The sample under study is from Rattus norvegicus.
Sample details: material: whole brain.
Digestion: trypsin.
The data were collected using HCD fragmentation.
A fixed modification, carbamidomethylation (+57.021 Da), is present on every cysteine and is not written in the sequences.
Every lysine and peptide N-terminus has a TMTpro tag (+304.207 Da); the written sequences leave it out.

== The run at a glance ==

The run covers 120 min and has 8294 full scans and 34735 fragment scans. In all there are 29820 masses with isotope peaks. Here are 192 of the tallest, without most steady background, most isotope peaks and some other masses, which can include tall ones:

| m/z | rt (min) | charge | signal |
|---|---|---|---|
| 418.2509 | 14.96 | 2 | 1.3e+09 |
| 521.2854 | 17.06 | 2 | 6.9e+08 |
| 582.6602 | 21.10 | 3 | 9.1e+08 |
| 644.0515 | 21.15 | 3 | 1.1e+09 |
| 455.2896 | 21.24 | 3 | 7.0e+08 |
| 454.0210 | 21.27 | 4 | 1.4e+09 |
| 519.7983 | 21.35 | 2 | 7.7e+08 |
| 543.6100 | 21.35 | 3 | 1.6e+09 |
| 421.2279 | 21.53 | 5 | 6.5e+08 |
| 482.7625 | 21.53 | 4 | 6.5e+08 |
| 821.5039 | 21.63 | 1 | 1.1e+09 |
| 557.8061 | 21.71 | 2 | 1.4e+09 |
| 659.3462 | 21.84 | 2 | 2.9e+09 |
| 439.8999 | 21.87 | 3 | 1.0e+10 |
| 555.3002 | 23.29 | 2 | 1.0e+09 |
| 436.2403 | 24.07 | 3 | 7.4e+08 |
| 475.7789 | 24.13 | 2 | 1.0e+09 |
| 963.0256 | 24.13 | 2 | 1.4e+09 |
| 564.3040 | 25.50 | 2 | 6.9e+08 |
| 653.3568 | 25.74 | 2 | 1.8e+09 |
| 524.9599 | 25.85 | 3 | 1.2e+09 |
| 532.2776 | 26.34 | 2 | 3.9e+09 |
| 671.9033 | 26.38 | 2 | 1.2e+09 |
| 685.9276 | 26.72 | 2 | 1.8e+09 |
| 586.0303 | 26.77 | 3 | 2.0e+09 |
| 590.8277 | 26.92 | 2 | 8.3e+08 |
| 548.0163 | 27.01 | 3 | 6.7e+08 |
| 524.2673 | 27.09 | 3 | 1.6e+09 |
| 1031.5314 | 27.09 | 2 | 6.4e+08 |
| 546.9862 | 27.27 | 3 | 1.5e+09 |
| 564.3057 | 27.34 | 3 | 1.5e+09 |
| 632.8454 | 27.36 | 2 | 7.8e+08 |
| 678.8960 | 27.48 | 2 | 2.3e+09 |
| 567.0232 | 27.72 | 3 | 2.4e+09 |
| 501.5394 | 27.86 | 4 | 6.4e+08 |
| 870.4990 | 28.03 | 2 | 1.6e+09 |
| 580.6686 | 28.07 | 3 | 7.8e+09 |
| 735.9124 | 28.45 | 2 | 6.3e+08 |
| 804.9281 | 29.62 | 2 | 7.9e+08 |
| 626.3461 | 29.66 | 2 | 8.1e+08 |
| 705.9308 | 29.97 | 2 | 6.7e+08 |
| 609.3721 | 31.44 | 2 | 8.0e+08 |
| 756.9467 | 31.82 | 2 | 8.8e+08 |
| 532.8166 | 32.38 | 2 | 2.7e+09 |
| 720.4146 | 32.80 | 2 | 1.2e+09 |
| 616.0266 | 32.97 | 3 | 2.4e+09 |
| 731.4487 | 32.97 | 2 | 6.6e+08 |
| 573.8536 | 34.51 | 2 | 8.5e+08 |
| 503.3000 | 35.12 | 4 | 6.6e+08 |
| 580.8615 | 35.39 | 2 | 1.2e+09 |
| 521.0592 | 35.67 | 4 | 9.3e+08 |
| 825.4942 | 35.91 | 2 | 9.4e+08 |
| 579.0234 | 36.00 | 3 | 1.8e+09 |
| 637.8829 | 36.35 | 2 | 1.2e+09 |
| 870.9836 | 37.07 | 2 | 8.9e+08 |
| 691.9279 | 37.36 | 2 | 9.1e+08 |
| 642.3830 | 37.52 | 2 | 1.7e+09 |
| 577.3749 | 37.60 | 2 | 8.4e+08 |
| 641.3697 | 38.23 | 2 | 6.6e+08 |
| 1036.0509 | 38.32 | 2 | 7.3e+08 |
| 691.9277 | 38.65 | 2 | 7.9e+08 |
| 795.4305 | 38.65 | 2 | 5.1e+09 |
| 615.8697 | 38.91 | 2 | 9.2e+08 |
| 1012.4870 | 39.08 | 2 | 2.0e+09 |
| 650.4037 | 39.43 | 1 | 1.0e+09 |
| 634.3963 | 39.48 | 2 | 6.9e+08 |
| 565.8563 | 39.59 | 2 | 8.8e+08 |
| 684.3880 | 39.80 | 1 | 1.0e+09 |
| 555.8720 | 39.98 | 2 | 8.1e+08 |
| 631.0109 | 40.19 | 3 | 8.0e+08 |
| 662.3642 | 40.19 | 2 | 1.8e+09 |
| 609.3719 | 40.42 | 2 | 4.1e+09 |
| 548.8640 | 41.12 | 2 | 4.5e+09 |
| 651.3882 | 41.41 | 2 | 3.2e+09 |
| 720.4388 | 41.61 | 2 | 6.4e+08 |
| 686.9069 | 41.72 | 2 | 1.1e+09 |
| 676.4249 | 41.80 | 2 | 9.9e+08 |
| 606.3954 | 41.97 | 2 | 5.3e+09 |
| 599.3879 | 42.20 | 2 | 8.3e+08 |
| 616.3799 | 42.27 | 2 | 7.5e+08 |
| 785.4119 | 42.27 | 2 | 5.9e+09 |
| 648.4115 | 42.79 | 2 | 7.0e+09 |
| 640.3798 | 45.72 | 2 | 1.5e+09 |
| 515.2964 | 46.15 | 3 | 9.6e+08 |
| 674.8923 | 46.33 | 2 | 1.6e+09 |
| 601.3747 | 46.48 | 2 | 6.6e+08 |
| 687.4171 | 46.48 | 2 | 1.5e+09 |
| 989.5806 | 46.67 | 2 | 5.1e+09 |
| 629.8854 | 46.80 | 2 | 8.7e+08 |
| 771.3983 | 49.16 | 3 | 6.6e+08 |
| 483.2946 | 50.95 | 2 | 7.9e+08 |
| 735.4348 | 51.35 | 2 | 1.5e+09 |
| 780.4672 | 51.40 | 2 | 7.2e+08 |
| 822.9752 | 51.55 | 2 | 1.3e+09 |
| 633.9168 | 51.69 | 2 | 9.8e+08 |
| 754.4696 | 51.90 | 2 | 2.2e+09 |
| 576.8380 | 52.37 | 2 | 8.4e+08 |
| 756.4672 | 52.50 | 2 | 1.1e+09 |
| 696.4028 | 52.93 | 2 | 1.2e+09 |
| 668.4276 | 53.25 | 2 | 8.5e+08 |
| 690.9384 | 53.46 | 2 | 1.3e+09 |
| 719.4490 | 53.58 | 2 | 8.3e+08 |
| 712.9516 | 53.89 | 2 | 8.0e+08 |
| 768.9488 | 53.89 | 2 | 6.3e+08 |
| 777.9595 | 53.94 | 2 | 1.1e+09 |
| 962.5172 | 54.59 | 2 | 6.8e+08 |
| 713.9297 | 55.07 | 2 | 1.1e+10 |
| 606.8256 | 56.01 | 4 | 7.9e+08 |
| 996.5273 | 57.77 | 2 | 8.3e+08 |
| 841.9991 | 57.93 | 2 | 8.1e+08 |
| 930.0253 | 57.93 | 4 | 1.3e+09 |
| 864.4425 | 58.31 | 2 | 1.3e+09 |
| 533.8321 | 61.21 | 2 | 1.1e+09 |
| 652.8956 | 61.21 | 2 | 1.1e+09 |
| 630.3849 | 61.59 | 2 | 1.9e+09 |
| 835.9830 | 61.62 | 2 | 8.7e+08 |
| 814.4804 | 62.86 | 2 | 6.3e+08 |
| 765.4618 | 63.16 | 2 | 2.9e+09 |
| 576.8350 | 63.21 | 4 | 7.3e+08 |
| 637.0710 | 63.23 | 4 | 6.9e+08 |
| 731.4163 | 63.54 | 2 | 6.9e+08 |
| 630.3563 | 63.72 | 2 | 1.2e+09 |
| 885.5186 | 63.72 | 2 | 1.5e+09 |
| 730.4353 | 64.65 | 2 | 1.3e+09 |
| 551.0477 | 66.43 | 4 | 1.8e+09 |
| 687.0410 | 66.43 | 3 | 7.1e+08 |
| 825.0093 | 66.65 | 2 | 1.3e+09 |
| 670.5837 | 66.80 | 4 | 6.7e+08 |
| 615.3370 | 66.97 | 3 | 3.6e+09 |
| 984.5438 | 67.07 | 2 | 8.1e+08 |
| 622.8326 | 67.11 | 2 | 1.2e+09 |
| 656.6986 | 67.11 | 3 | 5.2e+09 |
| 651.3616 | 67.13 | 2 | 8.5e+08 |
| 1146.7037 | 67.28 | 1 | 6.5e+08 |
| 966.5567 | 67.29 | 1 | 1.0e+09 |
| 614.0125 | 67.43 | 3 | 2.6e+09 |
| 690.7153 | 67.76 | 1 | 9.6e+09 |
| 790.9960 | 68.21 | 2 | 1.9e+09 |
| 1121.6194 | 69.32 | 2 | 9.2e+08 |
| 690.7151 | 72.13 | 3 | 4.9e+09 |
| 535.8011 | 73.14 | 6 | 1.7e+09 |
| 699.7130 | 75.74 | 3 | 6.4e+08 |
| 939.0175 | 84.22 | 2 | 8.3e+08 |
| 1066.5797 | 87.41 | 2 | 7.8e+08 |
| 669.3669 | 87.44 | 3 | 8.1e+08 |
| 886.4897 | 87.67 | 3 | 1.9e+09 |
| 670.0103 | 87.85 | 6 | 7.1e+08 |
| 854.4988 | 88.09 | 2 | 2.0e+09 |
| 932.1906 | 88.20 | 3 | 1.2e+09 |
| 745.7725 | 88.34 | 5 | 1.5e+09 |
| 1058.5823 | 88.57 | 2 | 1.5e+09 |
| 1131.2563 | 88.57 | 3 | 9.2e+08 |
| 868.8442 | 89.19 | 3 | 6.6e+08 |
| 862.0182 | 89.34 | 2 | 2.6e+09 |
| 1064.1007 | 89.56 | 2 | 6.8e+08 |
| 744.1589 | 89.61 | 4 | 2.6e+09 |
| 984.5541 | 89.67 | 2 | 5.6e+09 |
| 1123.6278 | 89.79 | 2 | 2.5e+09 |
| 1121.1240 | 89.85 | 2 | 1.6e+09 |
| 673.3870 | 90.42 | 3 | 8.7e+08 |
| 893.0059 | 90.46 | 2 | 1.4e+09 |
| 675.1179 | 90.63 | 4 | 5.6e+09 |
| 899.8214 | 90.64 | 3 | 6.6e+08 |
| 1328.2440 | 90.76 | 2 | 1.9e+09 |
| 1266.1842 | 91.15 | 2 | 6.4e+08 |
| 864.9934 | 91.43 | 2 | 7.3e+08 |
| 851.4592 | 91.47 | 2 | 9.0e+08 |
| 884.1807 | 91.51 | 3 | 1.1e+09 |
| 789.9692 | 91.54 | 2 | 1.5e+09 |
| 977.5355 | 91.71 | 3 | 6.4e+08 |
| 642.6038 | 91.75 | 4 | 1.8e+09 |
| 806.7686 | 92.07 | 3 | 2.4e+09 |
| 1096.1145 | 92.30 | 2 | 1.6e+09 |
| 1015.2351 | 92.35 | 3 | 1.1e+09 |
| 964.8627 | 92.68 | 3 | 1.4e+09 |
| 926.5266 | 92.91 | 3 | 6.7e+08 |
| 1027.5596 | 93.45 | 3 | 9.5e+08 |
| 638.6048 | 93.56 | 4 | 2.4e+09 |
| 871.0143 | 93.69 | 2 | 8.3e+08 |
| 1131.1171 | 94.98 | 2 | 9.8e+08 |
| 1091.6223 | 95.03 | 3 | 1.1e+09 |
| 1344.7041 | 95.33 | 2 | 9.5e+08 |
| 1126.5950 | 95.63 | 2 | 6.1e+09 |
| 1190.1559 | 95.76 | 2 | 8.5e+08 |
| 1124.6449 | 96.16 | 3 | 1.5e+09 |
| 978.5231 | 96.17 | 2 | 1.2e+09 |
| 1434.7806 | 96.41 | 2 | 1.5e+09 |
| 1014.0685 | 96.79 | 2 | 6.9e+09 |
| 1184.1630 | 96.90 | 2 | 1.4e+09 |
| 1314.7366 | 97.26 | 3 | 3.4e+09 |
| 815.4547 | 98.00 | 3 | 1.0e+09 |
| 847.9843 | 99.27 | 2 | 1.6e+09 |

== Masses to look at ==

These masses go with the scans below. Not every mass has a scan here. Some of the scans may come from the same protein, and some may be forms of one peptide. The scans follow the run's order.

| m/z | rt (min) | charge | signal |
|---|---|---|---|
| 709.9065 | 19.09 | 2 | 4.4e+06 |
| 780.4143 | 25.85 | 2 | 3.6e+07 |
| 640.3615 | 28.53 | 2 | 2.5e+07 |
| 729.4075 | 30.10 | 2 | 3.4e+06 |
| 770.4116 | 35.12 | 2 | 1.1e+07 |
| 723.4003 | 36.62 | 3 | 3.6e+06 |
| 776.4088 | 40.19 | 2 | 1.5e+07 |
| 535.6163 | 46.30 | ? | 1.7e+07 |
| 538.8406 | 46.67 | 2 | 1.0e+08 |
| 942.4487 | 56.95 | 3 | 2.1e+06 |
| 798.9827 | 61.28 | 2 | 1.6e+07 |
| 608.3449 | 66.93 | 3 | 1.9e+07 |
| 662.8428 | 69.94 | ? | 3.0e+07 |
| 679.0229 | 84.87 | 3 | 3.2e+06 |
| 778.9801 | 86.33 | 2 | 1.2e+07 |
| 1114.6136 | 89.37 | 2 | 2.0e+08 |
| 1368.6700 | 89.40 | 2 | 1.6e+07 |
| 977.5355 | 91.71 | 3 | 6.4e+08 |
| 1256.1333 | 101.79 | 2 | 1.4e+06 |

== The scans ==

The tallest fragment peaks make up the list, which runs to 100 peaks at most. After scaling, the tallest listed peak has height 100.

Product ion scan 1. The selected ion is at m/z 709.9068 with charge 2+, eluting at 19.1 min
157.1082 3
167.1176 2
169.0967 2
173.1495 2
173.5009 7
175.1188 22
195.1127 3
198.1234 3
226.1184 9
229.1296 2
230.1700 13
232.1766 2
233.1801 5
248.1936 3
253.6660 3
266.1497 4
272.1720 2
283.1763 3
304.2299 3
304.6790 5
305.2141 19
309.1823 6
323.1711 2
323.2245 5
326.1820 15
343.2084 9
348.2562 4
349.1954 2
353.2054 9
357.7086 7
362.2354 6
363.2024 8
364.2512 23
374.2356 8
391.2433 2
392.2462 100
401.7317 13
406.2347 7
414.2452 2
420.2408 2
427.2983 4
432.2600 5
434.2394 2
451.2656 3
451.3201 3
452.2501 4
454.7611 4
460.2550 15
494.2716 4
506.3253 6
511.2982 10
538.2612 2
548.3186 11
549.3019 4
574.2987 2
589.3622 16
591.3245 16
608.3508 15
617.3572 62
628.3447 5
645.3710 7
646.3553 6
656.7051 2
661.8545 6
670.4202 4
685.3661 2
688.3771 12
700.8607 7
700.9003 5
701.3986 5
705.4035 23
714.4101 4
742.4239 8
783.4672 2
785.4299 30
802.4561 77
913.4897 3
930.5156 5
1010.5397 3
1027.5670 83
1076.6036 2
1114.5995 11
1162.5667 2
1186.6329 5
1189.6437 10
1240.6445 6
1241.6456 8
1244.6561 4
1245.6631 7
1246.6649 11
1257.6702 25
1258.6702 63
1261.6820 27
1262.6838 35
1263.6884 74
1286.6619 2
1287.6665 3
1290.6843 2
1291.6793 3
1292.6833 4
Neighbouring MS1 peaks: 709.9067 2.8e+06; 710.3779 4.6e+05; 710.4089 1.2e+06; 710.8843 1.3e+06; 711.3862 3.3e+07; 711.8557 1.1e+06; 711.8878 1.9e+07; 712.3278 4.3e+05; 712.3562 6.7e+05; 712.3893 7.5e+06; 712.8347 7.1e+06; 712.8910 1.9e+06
Match: SPQPPPPAPAR 99%
Protein: Neurosecretory protein VGF (Vgf, P20156)
Labelled peaks:
157.1082: y1-18
167.1176: internal PP-28
169.0967: internal PA
175.1188: y1
195.1127: internal PP
198.1234: internal PQ-28
226.1184: internal PQ
229.1296: y2-17
266.1497: internal PPA
304.6790: y6^2
305.2141: tag ion
323.1711: internal PQP
326.1820: y3-17
343.2084: y3
353.2054: y7^2
363.2024: internal PPPA
364.2512: a1
392.2462: b1
401.7317: y8^2
414.2452: y4
434.2394: internal PPAPA
460.2550: internal PPPPA
494.2716: y5-17
511.2982: y5
589.3622: a3
591.3245: y6-17
608.3508: y6
617.3572: b3
688.3771: y7-17
700.9003: precursor-18^2
701.3986: precursor-17^2
705.4035: y7
714.4101: b4
785.4299: y8-17
802.4561: y8
913.4897: y9-17
930.5156: y9
1010.5397: y10-17
1027.5670: y10
1076.6036: b8

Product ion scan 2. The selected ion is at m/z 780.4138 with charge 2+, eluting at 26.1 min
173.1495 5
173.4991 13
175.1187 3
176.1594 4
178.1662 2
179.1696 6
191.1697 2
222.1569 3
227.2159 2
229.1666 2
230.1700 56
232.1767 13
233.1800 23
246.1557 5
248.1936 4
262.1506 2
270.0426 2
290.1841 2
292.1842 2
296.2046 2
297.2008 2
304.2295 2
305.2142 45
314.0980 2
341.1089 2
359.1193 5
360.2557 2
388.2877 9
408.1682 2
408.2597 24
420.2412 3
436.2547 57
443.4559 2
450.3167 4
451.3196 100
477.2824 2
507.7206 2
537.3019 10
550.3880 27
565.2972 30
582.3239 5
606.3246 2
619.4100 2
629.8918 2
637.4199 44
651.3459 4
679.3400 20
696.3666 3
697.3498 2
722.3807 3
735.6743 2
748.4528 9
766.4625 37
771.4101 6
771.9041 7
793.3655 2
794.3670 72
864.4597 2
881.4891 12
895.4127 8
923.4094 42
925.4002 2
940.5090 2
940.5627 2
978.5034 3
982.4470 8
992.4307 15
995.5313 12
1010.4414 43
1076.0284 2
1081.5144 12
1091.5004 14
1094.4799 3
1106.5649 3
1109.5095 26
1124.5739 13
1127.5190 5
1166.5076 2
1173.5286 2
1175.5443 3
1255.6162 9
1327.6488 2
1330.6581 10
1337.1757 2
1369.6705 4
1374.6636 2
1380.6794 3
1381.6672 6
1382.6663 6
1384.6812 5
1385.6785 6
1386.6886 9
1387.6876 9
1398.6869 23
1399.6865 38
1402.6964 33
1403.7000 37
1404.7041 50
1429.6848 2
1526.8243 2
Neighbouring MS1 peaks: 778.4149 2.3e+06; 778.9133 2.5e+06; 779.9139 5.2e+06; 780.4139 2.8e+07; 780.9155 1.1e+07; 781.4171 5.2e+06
Match: MENDESVK 99%
Protein: Myelin expression factor 2 (Myef2, A0A0G2K402)
Labelled peaks:
305.2142: tag ion
341.1089: internal END-18
359.1193: internal END
408.2597: a1
436.2547: b1
451.3196: y1
537.3019: a2
550.3880: y2
565.2972: b2
619.4100: y3-18
637.4199: y3
651.3459: a3
679.3400: b3
748.4528: y4-18
766.4625: y4
771.4101: precursor-18^2
771.9041: precursor-17^2
794.3670: b4
864.4597: y5-17
881.4891: y5
895.4127: a5
923.4094: b5
978.5034: y6-17
982.4470: a6
992.4307: b6-18
995.5313: y6
1010.4414: b6
1081.5144: a7
1091.5004: b7-18
1106.5649: y7-18
1109.5095: b7
1124.5739: y7

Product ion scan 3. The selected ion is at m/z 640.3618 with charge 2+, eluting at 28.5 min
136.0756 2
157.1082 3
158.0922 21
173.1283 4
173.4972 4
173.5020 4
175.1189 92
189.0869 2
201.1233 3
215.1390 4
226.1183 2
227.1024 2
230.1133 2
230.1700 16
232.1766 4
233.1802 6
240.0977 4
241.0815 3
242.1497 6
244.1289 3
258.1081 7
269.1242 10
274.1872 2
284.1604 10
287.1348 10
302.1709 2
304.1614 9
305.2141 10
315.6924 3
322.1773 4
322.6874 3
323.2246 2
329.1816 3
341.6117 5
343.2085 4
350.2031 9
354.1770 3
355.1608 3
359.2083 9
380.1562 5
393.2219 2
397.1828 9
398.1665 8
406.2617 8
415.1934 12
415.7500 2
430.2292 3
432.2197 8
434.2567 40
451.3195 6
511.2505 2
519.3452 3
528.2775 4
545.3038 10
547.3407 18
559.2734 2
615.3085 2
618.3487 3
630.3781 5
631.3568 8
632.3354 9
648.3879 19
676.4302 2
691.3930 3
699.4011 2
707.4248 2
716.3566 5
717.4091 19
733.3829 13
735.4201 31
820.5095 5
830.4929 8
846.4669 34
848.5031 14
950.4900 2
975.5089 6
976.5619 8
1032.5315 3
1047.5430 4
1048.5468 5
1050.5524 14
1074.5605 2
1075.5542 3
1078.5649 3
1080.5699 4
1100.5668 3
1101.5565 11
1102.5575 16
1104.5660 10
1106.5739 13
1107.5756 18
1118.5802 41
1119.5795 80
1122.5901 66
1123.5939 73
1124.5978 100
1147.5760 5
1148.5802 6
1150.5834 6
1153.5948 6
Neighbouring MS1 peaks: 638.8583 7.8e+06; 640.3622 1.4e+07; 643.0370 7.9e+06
Match: EITSLQER 99%
Protein: Nucleoprotein TPR (Tpr, F1MA98)
Labelled peaks:
157.1082: y1-18
158.0922: y1-17
175.1189: y1
284.1604: internal ITS-18
287.1348: y2-17
302.1709: internal ITS
304.1614: y2
305.2141: tag ion
329.1816: internal SLQ
406.2617: a1
415.1934: y3-17
430.2292: internal TSLQ
432.2197: y3
434.2567: b1
519.3452: a2
528.2775: y4-17
545.3038: y4
547.3407: b2
615.3085: y5-17
630.3781: b3-18
631.3568: precursor-18^2
632.3354: y5
648.3879: b3
707.4248: a4
716.3566: y6-17
717.4091: b4-18
733.3829: y6
735.4201: b4
820.5095: a5
830.4929: b5-18
846.4669: y7
848.5031: b5
976.5619: b6

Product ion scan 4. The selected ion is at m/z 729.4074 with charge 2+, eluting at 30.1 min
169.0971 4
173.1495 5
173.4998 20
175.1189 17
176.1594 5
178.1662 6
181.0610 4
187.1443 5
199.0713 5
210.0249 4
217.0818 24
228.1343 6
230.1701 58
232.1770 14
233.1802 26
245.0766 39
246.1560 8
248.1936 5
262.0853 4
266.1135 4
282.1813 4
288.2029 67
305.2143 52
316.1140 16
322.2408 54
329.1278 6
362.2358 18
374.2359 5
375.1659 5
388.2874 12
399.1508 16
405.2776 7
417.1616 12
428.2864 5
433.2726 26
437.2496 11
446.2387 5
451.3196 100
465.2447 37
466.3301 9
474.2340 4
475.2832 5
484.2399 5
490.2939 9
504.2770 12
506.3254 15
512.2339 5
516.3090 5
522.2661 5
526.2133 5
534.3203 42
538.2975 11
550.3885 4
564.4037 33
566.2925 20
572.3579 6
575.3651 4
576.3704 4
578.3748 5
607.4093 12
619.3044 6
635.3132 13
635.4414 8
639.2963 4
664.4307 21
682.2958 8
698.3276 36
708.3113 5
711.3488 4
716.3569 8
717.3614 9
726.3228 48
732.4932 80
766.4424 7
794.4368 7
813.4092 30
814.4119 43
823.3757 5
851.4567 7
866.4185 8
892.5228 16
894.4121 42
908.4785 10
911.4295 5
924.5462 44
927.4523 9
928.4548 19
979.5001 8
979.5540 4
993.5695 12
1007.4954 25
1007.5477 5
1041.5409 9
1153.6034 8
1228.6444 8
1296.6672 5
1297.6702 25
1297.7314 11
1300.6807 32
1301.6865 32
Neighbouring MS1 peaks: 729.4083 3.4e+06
Match: CTCPALK 99%
Protein: Chromodomain-helicase-DNA-binding protein 4 (Chd4, E9PU01)
Labelled peaks:
282.1813: internal PAL
305.2143: tag ion
329.1278: internal CPA
437.2496: a1
451.3196: y1
465.2447: b1
538.2975: a2
564.4037: y2
566.2925: b2
635.4414: y3
698.3276: a3
708.3113: b3-18
726.3228: b3
732.4932: y4
823.3757: b4
866.4185: a5
892.5228: y5
894.4121: b5
979.5001: a6
993.5695: y6
1007.4954: b6
Apparently also in the isolation window: GATPYGGVK/2 at m/z 729.43, with b2 433.2726, b3 534.3203, y2 550.3885, y3 607.4093, y4 664.4307, b5 794.4368, b6 851.4567, b7 908.4785, y6 924.5462, b8 1007.5477

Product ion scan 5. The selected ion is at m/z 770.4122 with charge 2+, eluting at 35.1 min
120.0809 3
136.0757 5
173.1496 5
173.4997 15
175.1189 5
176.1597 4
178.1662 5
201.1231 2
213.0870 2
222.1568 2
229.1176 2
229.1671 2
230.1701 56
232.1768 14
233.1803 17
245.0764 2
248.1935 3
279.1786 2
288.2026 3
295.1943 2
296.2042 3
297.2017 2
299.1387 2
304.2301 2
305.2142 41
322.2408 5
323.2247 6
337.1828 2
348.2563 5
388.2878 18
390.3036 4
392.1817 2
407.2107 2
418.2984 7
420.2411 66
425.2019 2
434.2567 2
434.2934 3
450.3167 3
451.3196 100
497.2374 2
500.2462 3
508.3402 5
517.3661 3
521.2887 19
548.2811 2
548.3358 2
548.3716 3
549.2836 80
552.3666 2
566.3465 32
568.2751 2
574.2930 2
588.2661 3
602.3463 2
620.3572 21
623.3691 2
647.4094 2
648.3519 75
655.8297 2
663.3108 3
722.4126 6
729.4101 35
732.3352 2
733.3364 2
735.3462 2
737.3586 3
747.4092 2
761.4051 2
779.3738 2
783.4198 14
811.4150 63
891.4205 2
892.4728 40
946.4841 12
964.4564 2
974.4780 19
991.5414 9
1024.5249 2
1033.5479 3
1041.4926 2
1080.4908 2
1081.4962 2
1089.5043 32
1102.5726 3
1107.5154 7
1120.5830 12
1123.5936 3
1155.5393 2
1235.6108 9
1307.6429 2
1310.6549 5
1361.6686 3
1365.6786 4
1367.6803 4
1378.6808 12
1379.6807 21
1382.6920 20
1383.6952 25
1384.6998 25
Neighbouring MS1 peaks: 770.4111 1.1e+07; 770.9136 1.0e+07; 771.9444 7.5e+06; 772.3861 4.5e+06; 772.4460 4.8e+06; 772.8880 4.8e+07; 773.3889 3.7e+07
Match: DEVYYDK 99%
Protein: 11-beta-hydroxysteroid dehydrogenase 1 (Hsd11b1, P16232)
Labelled peaks:
136.0757: imm Y
201.1231: internal EV-28
229.1176: internal EV
305.2142: tag ion
392.1817: internal EVY
420.2411: b1
434.2934: y1-17
451.3196: y1
521.2887: a2
548.3358: y2-18
549.2836: b2
566.3465: y2
620.3572: a3
648.3519: b3
729.4101: y3
761.4051: precursor-18^2
783.4198: a4
811.4150: b4
892.4728: y4
946.4841: a5
974.4780: b5
991.5414: y5
1089.5043: b6
1102.5726: y6-18
1120.5830: y6

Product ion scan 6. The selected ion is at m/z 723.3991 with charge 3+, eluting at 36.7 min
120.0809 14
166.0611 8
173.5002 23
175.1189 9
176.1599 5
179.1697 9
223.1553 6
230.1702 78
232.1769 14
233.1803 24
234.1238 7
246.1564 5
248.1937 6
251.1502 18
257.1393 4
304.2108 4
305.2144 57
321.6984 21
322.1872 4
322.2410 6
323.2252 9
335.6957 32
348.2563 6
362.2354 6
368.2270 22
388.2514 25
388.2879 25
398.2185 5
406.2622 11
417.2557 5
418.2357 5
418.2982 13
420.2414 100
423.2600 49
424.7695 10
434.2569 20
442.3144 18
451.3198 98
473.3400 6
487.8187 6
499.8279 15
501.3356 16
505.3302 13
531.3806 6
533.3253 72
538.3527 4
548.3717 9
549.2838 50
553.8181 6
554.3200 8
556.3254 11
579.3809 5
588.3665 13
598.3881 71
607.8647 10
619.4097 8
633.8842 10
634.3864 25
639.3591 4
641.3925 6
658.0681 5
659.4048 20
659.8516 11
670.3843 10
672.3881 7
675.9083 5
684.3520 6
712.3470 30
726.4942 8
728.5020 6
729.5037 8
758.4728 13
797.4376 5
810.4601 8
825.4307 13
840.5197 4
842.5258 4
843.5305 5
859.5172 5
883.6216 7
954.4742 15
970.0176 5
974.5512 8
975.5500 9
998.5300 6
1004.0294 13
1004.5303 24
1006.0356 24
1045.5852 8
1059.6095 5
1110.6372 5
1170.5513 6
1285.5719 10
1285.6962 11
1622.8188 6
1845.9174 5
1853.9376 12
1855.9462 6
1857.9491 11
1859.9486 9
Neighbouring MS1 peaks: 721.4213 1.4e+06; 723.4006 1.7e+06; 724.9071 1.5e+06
Match: EDYIETDDKK 99%
Protein: Serine/threonine-protein kinase LMTK2 (Lmtk2, D3ZBH5)
Labelled peaks:
305.2144: tag ion
406.2622: a1
434.2569: b1
442.3144: y2^2
451.3198: y1
499.8279: y3^2
549.2838: b2
607.8647: y5^2
672.3881: y6^2
684.3520: a3
712.3470: b3
797.4376: a4
810.4601: y8^2
825.4307: b4
883.6216: y2
954.4742: b5
1170.5513: b7
1285.5719: b8

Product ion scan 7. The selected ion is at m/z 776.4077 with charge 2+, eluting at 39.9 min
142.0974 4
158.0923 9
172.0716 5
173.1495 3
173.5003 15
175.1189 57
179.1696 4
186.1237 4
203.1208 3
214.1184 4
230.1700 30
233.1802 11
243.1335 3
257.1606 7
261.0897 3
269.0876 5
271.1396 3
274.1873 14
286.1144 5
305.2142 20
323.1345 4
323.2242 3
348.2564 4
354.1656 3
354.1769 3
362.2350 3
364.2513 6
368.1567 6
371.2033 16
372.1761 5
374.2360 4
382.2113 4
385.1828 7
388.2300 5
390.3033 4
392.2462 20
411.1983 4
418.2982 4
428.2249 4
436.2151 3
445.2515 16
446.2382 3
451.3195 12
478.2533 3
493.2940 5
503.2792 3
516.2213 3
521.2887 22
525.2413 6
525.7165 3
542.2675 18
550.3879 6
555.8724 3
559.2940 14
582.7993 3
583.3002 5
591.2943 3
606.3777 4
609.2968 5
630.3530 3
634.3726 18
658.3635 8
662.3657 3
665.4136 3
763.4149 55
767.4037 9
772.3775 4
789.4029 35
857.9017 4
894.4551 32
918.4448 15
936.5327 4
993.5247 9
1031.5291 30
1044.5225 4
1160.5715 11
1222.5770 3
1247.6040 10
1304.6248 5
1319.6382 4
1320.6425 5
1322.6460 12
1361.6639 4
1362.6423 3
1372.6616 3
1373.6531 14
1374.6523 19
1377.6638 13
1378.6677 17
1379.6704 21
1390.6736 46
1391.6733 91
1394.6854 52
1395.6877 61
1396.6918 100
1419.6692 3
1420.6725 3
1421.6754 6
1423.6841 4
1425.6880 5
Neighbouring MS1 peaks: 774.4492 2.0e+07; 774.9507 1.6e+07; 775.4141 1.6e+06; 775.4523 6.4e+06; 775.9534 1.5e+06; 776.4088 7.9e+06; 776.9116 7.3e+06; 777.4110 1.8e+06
Match: SELEMVNGNVR 99%
Protein: Target of myb1 homolog (Chicken) (Tom1, Q5XI21)
Labelled peaks:
158.0923: y1-17
175.1189: y1
257.1606: y2-17
271.1396: internal VNG
274.1873: y2
286.1144: internal NGN
305.2142: tag ion
354.1656: internal ELE-18
364.2513: a1
371.2033: y3-17
372.1761: internal ELE
385.1828: internal VNGN
388.2300: y3
392.2462: b1
428.2249: y4-17
445.2515: y4
493.2940: a2
503.2792: b2-18
521.2887: b2
542.2675: y5-17
559.2940: y5
606.3777: a3
634.3726: b3
658.3635: y6
763.4149: b4
767.4037: precursor-18^2
772.3775: y7-17
789.4029: y7
894.4551: b5
918.4448: y8
993.5247: b6
1031.5291: y9
1160.5715: y10

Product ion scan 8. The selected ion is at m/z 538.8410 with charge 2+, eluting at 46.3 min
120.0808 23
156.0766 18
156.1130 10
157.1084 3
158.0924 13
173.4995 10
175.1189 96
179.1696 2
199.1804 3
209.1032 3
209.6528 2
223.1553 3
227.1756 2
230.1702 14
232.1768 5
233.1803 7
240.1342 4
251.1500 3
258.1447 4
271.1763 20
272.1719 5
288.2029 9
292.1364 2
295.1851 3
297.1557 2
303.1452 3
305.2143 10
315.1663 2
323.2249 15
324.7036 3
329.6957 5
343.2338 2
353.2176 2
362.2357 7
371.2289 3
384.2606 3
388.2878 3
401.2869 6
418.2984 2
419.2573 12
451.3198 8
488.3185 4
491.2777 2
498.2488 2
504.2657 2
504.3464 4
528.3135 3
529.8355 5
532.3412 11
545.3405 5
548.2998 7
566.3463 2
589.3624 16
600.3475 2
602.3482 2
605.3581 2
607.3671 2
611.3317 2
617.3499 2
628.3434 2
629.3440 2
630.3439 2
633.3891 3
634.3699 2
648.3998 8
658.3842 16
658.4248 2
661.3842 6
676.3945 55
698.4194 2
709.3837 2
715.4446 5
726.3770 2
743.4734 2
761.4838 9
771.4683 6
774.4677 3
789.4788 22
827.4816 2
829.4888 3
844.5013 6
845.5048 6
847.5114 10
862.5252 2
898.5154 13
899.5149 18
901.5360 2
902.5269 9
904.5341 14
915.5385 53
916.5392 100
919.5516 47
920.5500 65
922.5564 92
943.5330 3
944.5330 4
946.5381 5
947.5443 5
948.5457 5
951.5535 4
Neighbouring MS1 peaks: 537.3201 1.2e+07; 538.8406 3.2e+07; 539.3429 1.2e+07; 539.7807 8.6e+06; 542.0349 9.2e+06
Match: NIGSLLR 50%; NIGSIIR 50%
Protein: [histone H3]-trimethyl-L-lysine(4) demethylase (Kdm5d, A0A0G2K6V2)
Labelled peaks for the first candidate:
157.1084: y1-18
158.0924: y1-17
175.1189: y1
240.1342: internal IGS-18
258.1447: internal IGS
271.1763: y2-17
288.2029: y2
305.2143: tag ion
371.2289: internal IGSL
384.2606: y3-17
401.2869: y3
419.2573: b1
488.3185: y4
504.3464: a2
528.3135: y5-17
529.8355: precursor-18^2
532.3412: b2
545.3405: y5
589.3624: b3
648.3998: a4
658.3842: b4-18
658.4248: y6
676.3945: b4
761.4838: a5
771.4683: b5-18
789.4788: b5

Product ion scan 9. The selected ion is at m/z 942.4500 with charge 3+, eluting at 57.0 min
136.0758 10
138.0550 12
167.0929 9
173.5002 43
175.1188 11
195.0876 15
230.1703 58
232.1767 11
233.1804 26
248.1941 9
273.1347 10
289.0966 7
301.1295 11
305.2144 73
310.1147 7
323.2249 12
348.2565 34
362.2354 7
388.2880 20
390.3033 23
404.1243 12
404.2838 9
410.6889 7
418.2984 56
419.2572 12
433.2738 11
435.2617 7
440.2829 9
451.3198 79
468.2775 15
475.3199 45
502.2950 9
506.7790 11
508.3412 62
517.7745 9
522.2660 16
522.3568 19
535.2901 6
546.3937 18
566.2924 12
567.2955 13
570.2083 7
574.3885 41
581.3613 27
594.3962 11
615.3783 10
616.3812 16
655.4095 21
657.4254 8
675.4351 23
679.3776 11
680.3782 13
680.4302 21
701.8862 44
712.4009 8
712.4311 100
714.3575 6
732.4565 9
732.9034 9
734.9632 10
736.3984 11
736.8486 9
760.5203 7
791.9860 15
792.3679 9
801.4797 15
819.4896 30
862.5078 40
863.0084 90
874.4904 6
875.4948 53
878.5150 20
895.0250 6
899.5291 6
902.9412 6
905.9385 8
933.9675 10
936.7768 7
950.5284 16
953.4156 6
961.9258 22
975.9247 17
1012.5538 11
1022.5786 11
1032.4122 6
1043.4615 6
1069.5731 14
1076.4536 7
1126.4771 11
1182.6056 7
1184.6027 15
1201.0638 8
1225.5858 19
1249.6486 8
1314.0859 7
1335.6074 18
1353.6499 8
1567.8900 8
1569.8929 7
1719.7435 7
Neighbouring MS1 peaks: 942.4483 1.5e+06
Match: LGVTGSMCDQCQDGHYGFGK 99%
Protein: Multiple epidermal growth factor-like domains protein 9 (Megf9, A6J807)
Labelled peaks:
136.0758: imm Y
167.0929: internal GH-28
195.0876: internal GH
273.1347: internal HY-28
289.0966: internal QC
301.1295: internal HY
305.2144: tag ion
310.1147: internal DGH
390.3033: a1
404.1243: internal CDQ
418.2984: b1
451.3198: y1
475.3199: b2
506.7790: y6^2
508.3412: y2
535.2901: y7^2
546.3937: a3
574.3885: b3
655.4095: y3
657.4254: b4-18
675.4351: b4
712.4311: y4
732.4565: b5
736.8486: y10^2
792.3679: y11-17^2
801.4797: b6-18
819.4896: b6
875.4948: y5
936.7768: precursor-17^3
950.5284: b7
975.9247: b15^2
1012.5538: y6
1069.5731: y7
1126.4771: y17^2
1184.6027: y8
1225.5858: b9
1353.6499: b10

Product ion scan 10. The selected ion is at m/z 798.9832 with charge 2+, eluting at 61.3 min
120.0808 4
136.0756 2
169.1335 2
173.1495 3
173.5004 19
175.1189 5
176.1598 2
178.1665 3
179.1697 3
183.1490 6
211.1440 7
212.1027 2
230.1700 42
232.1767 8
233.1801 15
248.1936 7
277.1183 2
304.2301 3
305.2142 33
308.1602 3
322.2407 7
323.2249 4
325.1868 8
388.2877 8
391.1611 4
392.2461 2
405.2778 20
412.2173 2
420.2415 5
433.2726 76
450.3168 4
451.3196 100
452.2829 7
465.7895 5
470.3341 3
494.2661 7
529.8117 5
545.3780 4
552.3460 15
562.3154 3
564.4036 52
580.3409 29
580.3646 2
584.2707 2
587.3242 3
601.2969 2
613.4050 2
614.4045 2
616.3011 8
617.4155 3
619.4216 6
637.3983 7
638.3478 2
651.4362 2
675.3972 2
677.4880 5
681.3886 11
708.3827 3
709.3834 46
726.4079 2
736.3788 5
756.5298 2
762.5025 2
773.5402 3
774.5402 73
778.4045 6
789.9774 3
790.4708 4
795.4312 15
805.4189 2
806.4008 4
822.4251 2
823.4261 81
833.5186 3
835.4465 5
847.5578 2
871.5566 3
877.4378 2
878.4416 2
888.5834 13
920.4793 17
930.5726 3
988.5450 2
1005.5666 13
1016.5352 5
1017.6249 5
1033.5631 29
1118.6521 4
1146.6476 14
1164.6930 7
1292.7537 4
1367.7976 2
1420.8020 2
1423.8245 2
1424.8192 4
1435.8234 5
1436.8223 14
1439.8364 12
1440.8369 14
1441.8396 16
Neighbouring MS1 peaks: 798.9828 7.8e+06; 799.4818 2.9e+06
Match: QFENPIIK 99%
Protein: E3 ubiquitin-protein ligase makorin-2 (Mkrn2, Q5XI23)
Labelled peaks:
120.0808: imm F
183.1490: internal PI-28
211.1440: internal PI
212.1027: internal NP
277.1183: internal FE
305.2142: tag ion
325.1868: internal NPI
391.1611: internal FEN
405.2778: a1
433.2726: b1
451.3196: y1
552.3460: a2
564.4036: y2
580.3409: b2
677.4880: y3
681.3886: a3
709.3834: b3
756.5298: y4-18
774.5402: y4
789.9774: precursor-18^2
790.4708: precursor-17^2
795.4312: a4
805.4189: b4-18
806.4008: b4-17
823.4261: b4
871.5566: y5-17
888.5834: y5
920.4793: b5
1005.5666: a6
1016.5352: b6-17
1017.6249: y6
1033.5631: b6
1118.6521: a7
1146.6476: b7
1164.6930: y7

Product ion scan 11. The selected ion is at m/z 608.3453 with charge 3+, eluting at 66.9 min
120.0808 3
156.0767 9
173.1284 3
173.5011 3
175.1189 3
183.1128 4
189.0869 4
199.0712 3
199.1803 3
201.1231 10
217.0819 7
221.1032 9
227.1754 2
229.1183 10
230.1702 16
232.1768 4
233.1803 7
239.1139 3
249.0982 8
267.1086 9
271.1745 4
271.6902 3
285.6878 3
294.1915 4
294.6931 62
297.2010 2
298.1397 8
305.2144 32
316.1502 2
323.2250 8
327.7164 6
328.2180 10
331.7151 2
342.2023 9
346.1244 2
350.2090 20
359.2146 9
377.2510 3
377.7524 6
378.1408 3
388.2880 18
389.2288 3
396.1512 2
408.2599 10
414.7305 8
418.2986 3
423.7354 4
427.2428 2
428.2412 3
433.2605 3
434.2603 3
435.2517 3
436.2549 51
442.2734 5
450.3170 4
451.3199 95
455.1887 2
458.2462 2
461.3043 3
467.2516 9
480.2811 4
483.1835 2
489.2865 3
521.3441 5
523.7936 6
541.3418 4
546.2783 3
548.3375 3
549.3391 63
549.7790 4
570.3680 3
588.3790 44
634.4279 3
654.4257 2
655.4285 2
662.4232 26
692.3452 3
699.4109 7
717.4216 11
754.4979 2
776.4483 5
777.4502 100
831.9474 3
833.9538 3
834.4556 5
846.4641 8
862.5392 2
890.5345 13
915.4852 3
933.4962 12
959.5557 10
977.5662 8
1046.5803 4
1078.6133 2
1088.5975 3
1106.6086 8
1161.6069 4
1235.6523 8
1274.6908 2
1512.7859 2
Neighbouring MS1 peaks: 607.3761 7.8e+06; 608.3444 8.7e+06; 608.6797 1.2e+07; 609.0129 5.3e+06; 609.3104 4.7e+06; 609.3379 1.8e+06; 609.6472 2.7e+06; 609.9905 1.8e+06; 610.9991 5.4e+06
Match: MLLDLSEEHK 99%
Protein: COMM domain containing 2 (Predicted), isoform CRA_c (Commd2, A6JVG7)
Labelled peaks:
173.1284: internal LS-28
183.1128: internal LS-18
189.0869: internal SE-28
199.0712: internal SE-18
199.1803: internal LL-28
201.1231: internal LS
217.0819: internal SE
227.1754: internal LL
229.1183: internal LD
239.1139: internal EH-28
249.0982: internal EH-18
267.1086: internal EH
294.6931: y2^2
298.1397: internal DLS-18
305.2144: tag ion
316.1502: internal DLS
342.2023: internal LLD
346.1244: internal SEE
350.2090: y3-18^2
359.2146: y3^2
378.1408: internal EEH-18
396.1512: internal EEH
408.2599: a1
414.7305: y4-18^2
423.7354: y4^2
436.2549: b1
451.3199: y1
458.2462: y5-18^2
467.2516: y5^2
483.1835: internal SEEH
521.3441: a2
523.7936: y6^2
549.3391: b2
570.3680: y2-18
588.3790: y2
634.4279: a3
662.4232: b3
699.4109: y3-18
717.4216: y3
777.4502: b4
846.4641: y4
862.5392: a5
890.5345: b5
915.4852: y5-18
933.4962: y5
959.5557: b6-18
977.5662: b6
1046.5803: y6
1078.6133: a7
1088.5975: b7-18
1106.6086: b7
1161.6069: y7
1235.6523: b8
1274.6908: y8

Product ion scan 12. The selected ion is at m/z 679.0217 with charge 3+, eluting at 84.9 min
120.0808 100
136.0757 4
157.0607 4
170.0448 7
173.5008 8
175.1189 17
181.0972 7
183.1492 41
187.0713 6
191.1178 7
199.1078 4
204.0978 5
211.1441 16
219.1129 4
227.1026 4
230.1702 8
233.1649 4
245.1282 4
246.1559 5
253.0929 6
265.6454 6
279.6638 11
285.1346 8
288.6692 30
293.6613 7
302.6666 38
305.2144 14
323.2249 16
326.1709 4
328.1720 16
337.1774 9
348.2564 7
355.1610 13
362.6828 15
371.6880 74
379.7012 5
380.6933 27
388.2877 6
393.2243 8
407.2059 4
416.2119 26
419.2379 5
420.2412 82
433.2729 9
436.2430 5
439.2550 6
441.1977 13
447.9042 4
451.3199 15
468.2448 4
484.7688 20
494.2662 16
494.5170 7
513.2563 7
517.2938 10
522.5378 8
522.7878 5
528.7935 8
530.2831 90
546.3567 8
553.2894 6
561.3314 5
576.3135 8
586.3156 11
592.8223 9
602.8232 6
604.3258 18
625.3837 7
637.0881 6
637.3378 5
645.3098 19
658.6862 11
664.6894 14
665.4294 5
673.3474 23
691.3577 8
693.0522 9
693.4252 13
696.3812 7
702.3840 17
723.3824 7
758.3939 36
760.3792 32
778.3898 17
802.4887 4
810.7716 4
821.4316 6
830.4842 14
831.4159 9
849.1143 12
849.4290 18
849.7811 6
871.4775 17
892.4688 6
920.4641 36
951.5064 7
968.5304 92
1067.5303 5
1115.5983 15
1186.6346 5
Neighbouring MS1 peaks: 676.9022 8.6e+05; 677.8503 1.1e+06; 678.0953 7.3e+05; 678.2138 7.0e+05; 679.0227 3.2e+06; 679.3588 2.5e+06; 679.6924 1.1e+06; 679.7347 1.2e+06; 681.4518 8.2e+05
Match: DPSSSAAFPILDHFAR 99%
Protein: Serine/threonine-protein kinase LMTK2 (Lmtk2, D3ZBH5)
Labelled peaks:
120.0808: imm F
175.1189: y1
183.1492: internal PI-28
191.1178: internal AF-28
211.1441: internal PI
219.1129: internal AF
245.1282: internal FP
246.1559: y2
253.0929: internal DH
265.6454: y4^2
285.1346: internal HF
305.2144: tag ion
379.7012: y6^2
393.2243: y3
420.2412: b1
436.2430: y7^2
439.2550: internal PILD
484.7688: y8^2
513.2563: y4-17
517.2938: b2
530.2831: y4
576.3135: internal PILDH
586.3156: b3-18
604.3258: b3
645.3098: y5
673.3474: precursor-17^3
691.3577: b4
723.3824: internal PILDHF
758.3939: y6
760.3792: b5-18
778.3898: b5
821.4316: a6
831.4159: b6-18
849.4290: b6
871.4775: y7
892.4688: a7
920.4641: b7
951.5064: y8-17
968.5304: y8
1067.5303: b8
1115.5983: y9
1186.6346: y10

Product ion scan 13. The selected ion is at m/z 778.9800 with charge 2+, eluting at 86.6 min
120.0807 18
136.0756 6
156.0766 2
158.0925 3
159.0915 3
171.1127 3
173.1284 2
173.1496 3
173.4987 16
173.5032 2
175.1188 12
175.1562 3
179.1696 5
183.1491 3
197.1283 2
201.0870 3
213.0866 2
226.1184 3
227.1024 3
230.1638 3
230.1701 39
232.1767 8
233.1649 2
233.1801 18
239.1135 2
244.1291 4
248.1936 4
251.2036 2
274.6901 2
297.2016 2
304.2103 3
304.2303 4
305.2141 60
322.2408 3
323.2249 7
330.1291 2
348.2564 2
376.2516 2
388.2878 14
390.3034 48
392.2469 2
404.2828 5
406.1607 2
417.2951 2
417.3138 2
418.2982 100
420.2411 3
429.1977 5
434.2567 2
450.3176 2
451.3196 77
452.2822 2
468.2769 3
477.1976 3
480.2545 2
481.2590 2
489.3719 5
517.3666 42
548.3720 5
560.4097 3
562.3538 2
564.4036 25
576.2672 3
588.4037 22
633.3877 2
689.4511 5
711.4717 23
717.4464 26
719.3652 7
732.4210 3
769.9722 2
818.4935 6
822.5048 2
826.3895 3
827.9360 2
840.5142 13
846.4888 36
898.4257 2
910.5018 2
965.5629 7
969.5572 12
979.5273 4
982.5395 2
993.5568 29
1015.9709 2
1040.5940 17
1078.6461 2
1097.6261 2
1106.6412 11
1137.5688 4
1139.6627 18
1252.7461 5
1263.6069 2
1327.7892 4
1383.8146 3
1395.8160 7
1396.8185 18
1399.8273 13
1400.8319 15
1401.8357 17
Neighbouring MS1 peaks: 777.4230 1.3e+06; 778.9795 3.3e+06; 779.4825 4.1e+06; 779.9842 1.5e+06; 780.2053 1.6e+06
Match: IVAEEFLK 99%
Protein: Actin related protein 2/3 complex, subunit 4 (Arpc4, A0ABZ3NNN1)
Labelled peaks:
120.0807: imm F
171.1127: internal VA
201.0870: internal AE
305.2141: tag ion
330.1291: internal AEE
390.3034: a1
406.1607: internal EEF
418.2982: b1
429.1977: internal VAEE
451.3196: y1
477.1976: internal AEEF
489.3719: a2
517.3666: b2
560.4097: a3
564.4036: y2
588.4037: b3
689.4511: a4
711.4717: y3
717.4464: b4
769.9722: precursor-18^2
818.4935: a5
822.5048: y4-18
840.5142: y4
846.4888: b5
965.5629: a6
969.5572: y5
993.5568: b6
1040.5940: y6
1078.6461: a7
1106.6412: b7
1139.6627: y7

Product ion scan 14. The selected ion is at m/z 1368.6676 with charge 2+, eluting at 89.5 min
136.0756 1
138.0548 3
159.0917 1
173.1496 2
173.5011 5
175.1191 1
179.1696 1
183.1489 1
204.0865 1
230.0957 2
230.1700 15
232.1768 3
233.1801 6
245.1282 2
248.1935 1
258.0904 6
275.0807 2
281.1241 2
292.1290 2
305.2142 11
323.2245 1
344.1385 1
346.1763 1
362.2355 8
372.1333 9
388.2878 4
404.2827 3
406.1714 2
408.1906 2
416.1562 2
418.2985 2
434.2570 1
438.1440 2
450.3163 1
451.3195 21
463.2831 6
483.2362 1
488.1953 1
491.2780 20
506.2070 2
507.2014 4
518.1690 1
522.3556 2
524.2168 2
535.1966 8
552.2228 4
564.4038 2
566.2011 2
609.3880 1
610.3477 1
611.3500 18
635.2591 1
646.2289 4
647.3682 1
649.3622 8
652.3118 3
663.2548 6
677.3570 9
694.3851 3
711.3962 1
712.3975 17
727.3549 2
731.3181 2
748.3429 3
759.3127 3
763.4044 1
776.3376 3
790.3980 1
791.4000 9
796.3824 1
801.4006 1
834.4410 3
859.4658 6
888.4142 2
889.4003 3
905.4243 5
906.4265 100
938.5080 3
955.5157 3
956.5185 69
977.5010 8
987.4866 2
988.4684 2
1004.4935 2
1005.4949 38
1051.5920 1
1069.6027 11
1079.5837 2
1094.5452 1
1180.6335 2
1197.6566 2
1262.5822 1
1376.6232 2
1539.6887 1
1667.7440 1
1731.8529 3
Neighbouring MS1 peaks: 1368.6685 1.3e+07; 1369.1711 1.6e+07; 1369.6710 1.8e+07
Match: GEWNDVPCNYQLPFTCK 99%
Protein: Aggrecan core protein (Acan, P07897)
Labelled peaks:
136.0756: imm Y
159.0917: imm W
230.0957: internal PC-28
245.1282: internal PF
258.0904: internal PC
275.0807: internal CN
292.1290: internal YQ
305.2142: tag ion
346.1763: internal PFT
362.2355: b1
372.1333: internal PCN
406.1714: internal NYQ
416.1562: internal WND
438.1440: internal CNY
451.3195: y1
463.2831: a2
491.2780: b2
506.2070: internal PFTC
535.1966: internal PCNY
566.2011: internal CNYQ
611.3500: y2
649.3622: a3
663.2548: internal PCNYQ
677.3570: b3
694.3851: y3-18
712.3975: y3
763.4044: a4
776.3376: internal PCNYQL
791.4000: b4
859.4658: y4
888.4142: b5-18
889.4003: b5-17
906.4265: b5
938.5080: y5-18
956.5185: y5
977.5010: a6
987.4866: b6-18
988.4684: b6-17
1005.4949: b6
1051.5920: y6-18
1069.6027: y6
1180.6335: y7-17
1197.6566: y7
1262.5822: b8
1376.6232: b9
1539.6887: b10
1667.7440: b11
1731.8529: y11

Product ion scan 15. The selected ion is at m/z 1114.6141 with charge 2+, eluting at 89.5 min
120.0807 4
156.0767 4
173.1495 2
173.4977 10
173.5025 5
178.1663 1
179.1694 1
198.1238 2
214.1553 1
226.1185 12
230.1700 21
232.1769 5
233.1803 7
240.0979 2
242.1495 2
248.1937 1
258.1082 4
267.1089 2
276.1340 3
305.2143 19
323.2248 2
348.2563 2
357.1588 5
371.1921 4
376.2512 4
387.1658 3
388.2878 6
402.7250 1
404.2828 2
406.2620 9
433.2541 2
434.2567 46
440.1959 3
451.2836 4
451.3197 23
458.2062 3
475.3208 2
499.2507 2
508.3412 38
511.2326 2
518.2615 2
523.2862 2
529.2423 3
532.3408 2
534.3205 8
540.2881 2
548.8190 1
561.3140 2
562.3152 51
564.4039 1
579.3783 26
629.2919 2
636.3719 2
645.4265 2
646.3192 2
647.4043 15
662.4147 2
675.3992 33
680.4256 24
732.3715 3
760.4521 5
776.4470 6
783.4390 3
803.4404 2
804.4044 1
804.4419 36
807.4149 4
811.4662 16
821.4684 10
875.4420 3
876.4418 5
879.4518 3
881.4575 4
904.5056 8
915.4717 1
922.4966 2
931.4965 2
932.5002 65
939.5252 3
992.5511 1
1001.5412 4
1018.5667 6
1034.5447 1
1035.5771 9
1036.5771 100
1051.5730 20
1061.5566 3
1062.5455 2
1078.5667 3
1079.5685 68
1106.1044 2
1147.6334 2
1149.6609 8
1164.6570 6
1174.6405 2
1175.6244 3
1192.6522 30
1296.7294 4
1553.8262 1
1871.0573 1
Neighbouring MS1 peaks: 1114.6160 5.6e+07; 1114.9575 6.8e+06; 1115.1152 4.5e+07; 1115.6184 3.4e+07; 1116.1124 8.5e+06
Match: EQIEQFIPQMTAGK 99%
Protein: Long-chain specific acyl-CoA dehydrogenase, mitochondrial (Acadl, P15650)
Labelled peaks:
120.0807: imm F
198.1238: internal PQ-28
214.1553: internal QI-28
226.1185: internal PQ
240.0979: internal EQ-18
242.1495: internal QI
258.1082: internal EQ
276.1340: internal QF
305.2143: tag ion
357.1588: internal PQM
371.1921: internal QIE
406.2620: a1
434.2567: b1
451.3197: y1
458.2062: internal PQMT
499.2507: internal QIEQ
508.3412: y2
518.2615: internal IEQF
529.2423: internal PQMTA
534.3205: a2
562.3152: b2
579.3783: y3
647.4043: a3
662.4147: y4-18
675.3992: b3
680.4256: y4
776.4470: a4
804.4419: b4
811.4662: y5
904.5056: a5
915.4717: b5-17
922.4966: y6-17
932.5002: b5
939.5252: y6
1018.5667: y7-18
1036.5771: y7
1051.5730: a6
1061.5566: b6-18
1062.5455: b6-17
1079.5685: b6
1106.1044: precursor-17^2
1149.6609: y8
1164.6570: a7
1174.6405: b7-18
1175.6244: b7-17
1192.6522: b7
1296.7294: y9
1553.8262: y11

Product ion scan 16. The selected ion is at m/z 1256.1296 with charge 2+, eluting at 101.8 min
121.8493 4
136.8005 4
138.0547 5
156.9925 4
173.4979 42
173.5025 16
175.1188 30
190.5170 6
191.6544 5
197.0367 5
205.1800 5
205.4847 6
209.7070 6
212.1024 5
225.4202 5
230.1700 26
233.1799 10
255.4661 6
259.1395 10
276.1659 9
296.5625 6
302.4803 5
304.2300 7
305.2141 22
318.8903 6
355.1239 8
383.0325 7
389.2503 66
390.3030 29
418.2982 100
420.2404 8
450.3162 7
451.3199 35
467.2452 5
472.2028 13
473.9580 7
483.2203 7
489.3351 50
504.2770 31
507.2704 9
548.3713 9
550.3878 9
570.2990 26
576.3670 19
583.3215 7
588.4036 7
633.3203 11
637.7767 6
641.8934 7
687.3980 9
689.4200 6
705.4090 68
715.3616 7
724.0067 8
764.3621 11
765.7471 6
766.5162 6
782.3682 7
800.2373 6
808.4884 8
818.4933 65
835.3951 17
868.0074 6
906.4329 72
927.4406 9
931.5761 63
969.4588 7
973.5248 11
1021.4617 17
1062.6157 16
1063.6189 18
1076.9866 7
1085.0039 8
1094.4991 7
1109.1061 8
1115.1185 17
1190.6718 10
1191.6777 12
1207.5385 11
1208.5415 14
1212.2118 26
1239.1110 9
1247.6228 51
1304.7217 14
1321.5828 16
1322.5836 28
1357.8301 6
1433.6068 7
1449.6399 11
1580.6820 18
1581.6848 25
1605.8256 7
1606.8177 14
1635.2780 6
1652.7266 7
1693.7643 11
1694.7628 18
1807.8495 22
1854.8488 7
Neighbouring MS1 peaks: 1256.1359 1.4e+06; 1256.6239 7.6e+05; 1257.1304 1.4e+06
Match: LASEILMQNWDAAMEDLTR 99%
Protein: Eukaryotic translation initiation factor 3 subunit E (Eif3e, Q641X8)
Labelled peaks:
175.1188: y1
259.1395: y2-17
276.1659: y2
305.2141: tag ion
389.2503: y3
390.3030: a1
418.2982: b1
489.3351: b2
504.2770: y4
548.3713: a3
576.3670: b3
633.3203: y5
687.3980: b4-18
705.4090: b4
764.3621: y6
818.4933: b5
835.3951: y7
906.4329: y8
931.5761: b6
1021.4617: y9
1062.6157: b7
1063.6189: b7 isotope
1190.6718: b8
1191.6777: b8 isotope
1207.5385: y10
1208.5415: y10 isotope
1247.6228: precursor-17^2
1304.7217: b9
1321.5828: y11
1449.6399: y12
1580.6820: y13
1581.6848: y13 isotope
1605.8256: b11
1693.7643: y14
1694.7628: y14 isotope

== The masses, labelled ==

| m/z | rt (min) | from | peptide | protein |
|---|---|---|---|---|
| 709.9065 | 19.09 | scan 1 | SPQPPPPAPAR | Vgf |
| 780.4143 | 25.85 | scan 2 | MENDESVK | Myef2 |
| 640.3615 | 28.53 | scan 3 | EITSLQER | Tpr |
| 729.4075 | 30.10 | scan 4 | CTCPALK | Chd4 |
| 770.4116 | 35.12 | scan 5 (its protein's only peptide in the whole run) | DEVYYDK | Hsd11b1 (rests on one peptide) |
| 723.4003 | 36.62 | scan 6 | EDYIETDDKK | Lmtk2 |
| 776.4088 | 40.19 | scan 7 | SELEMVNGNVR | Tom1 |
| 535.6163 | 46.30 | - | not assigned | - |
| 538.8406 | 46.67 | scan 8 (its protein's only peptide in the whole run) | NIGSLLR (I or L uncertain) | Kdm5d (rests on one peptide) |
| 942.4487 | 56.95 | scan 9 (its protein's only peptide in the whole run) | LGVTGSMCDQCQDGHYGFGK | Megf9 (rests on one peptide) |
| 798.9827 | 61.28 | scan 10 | QFENPIIK | Mkrn2 |
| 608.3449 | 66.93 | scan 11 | MLLDLSEEHK | Commd2 |
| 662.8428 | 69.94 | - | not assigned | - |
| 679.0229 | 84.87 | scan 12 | DPSSSAAFPILDHFAR | Lmtk2 |
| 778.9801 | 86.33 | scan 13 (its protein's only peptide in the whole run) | IVAEEFLK | Arpc4 (rests on one peptide) |
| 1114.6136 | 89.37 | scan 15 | EQIEQFIPQMTAGK | Acadl |
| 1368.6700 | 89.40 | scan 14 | GEWNDVPCNYQLPFTCK | Acan |
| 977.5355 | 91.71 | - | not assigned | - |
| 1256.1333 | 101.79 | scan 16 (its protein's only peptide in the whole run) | LASEILMQNWDAAMEDLTR | Eif3e (rests on one peptide) |

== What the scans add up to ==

- Scans 6 and 12: 2 peptides of Serine/threonine-protein kinase LMTK2 (Lmtk2, D3ZBH5). These scans cover residues 293-302 and 437-452 of its 1631 residues.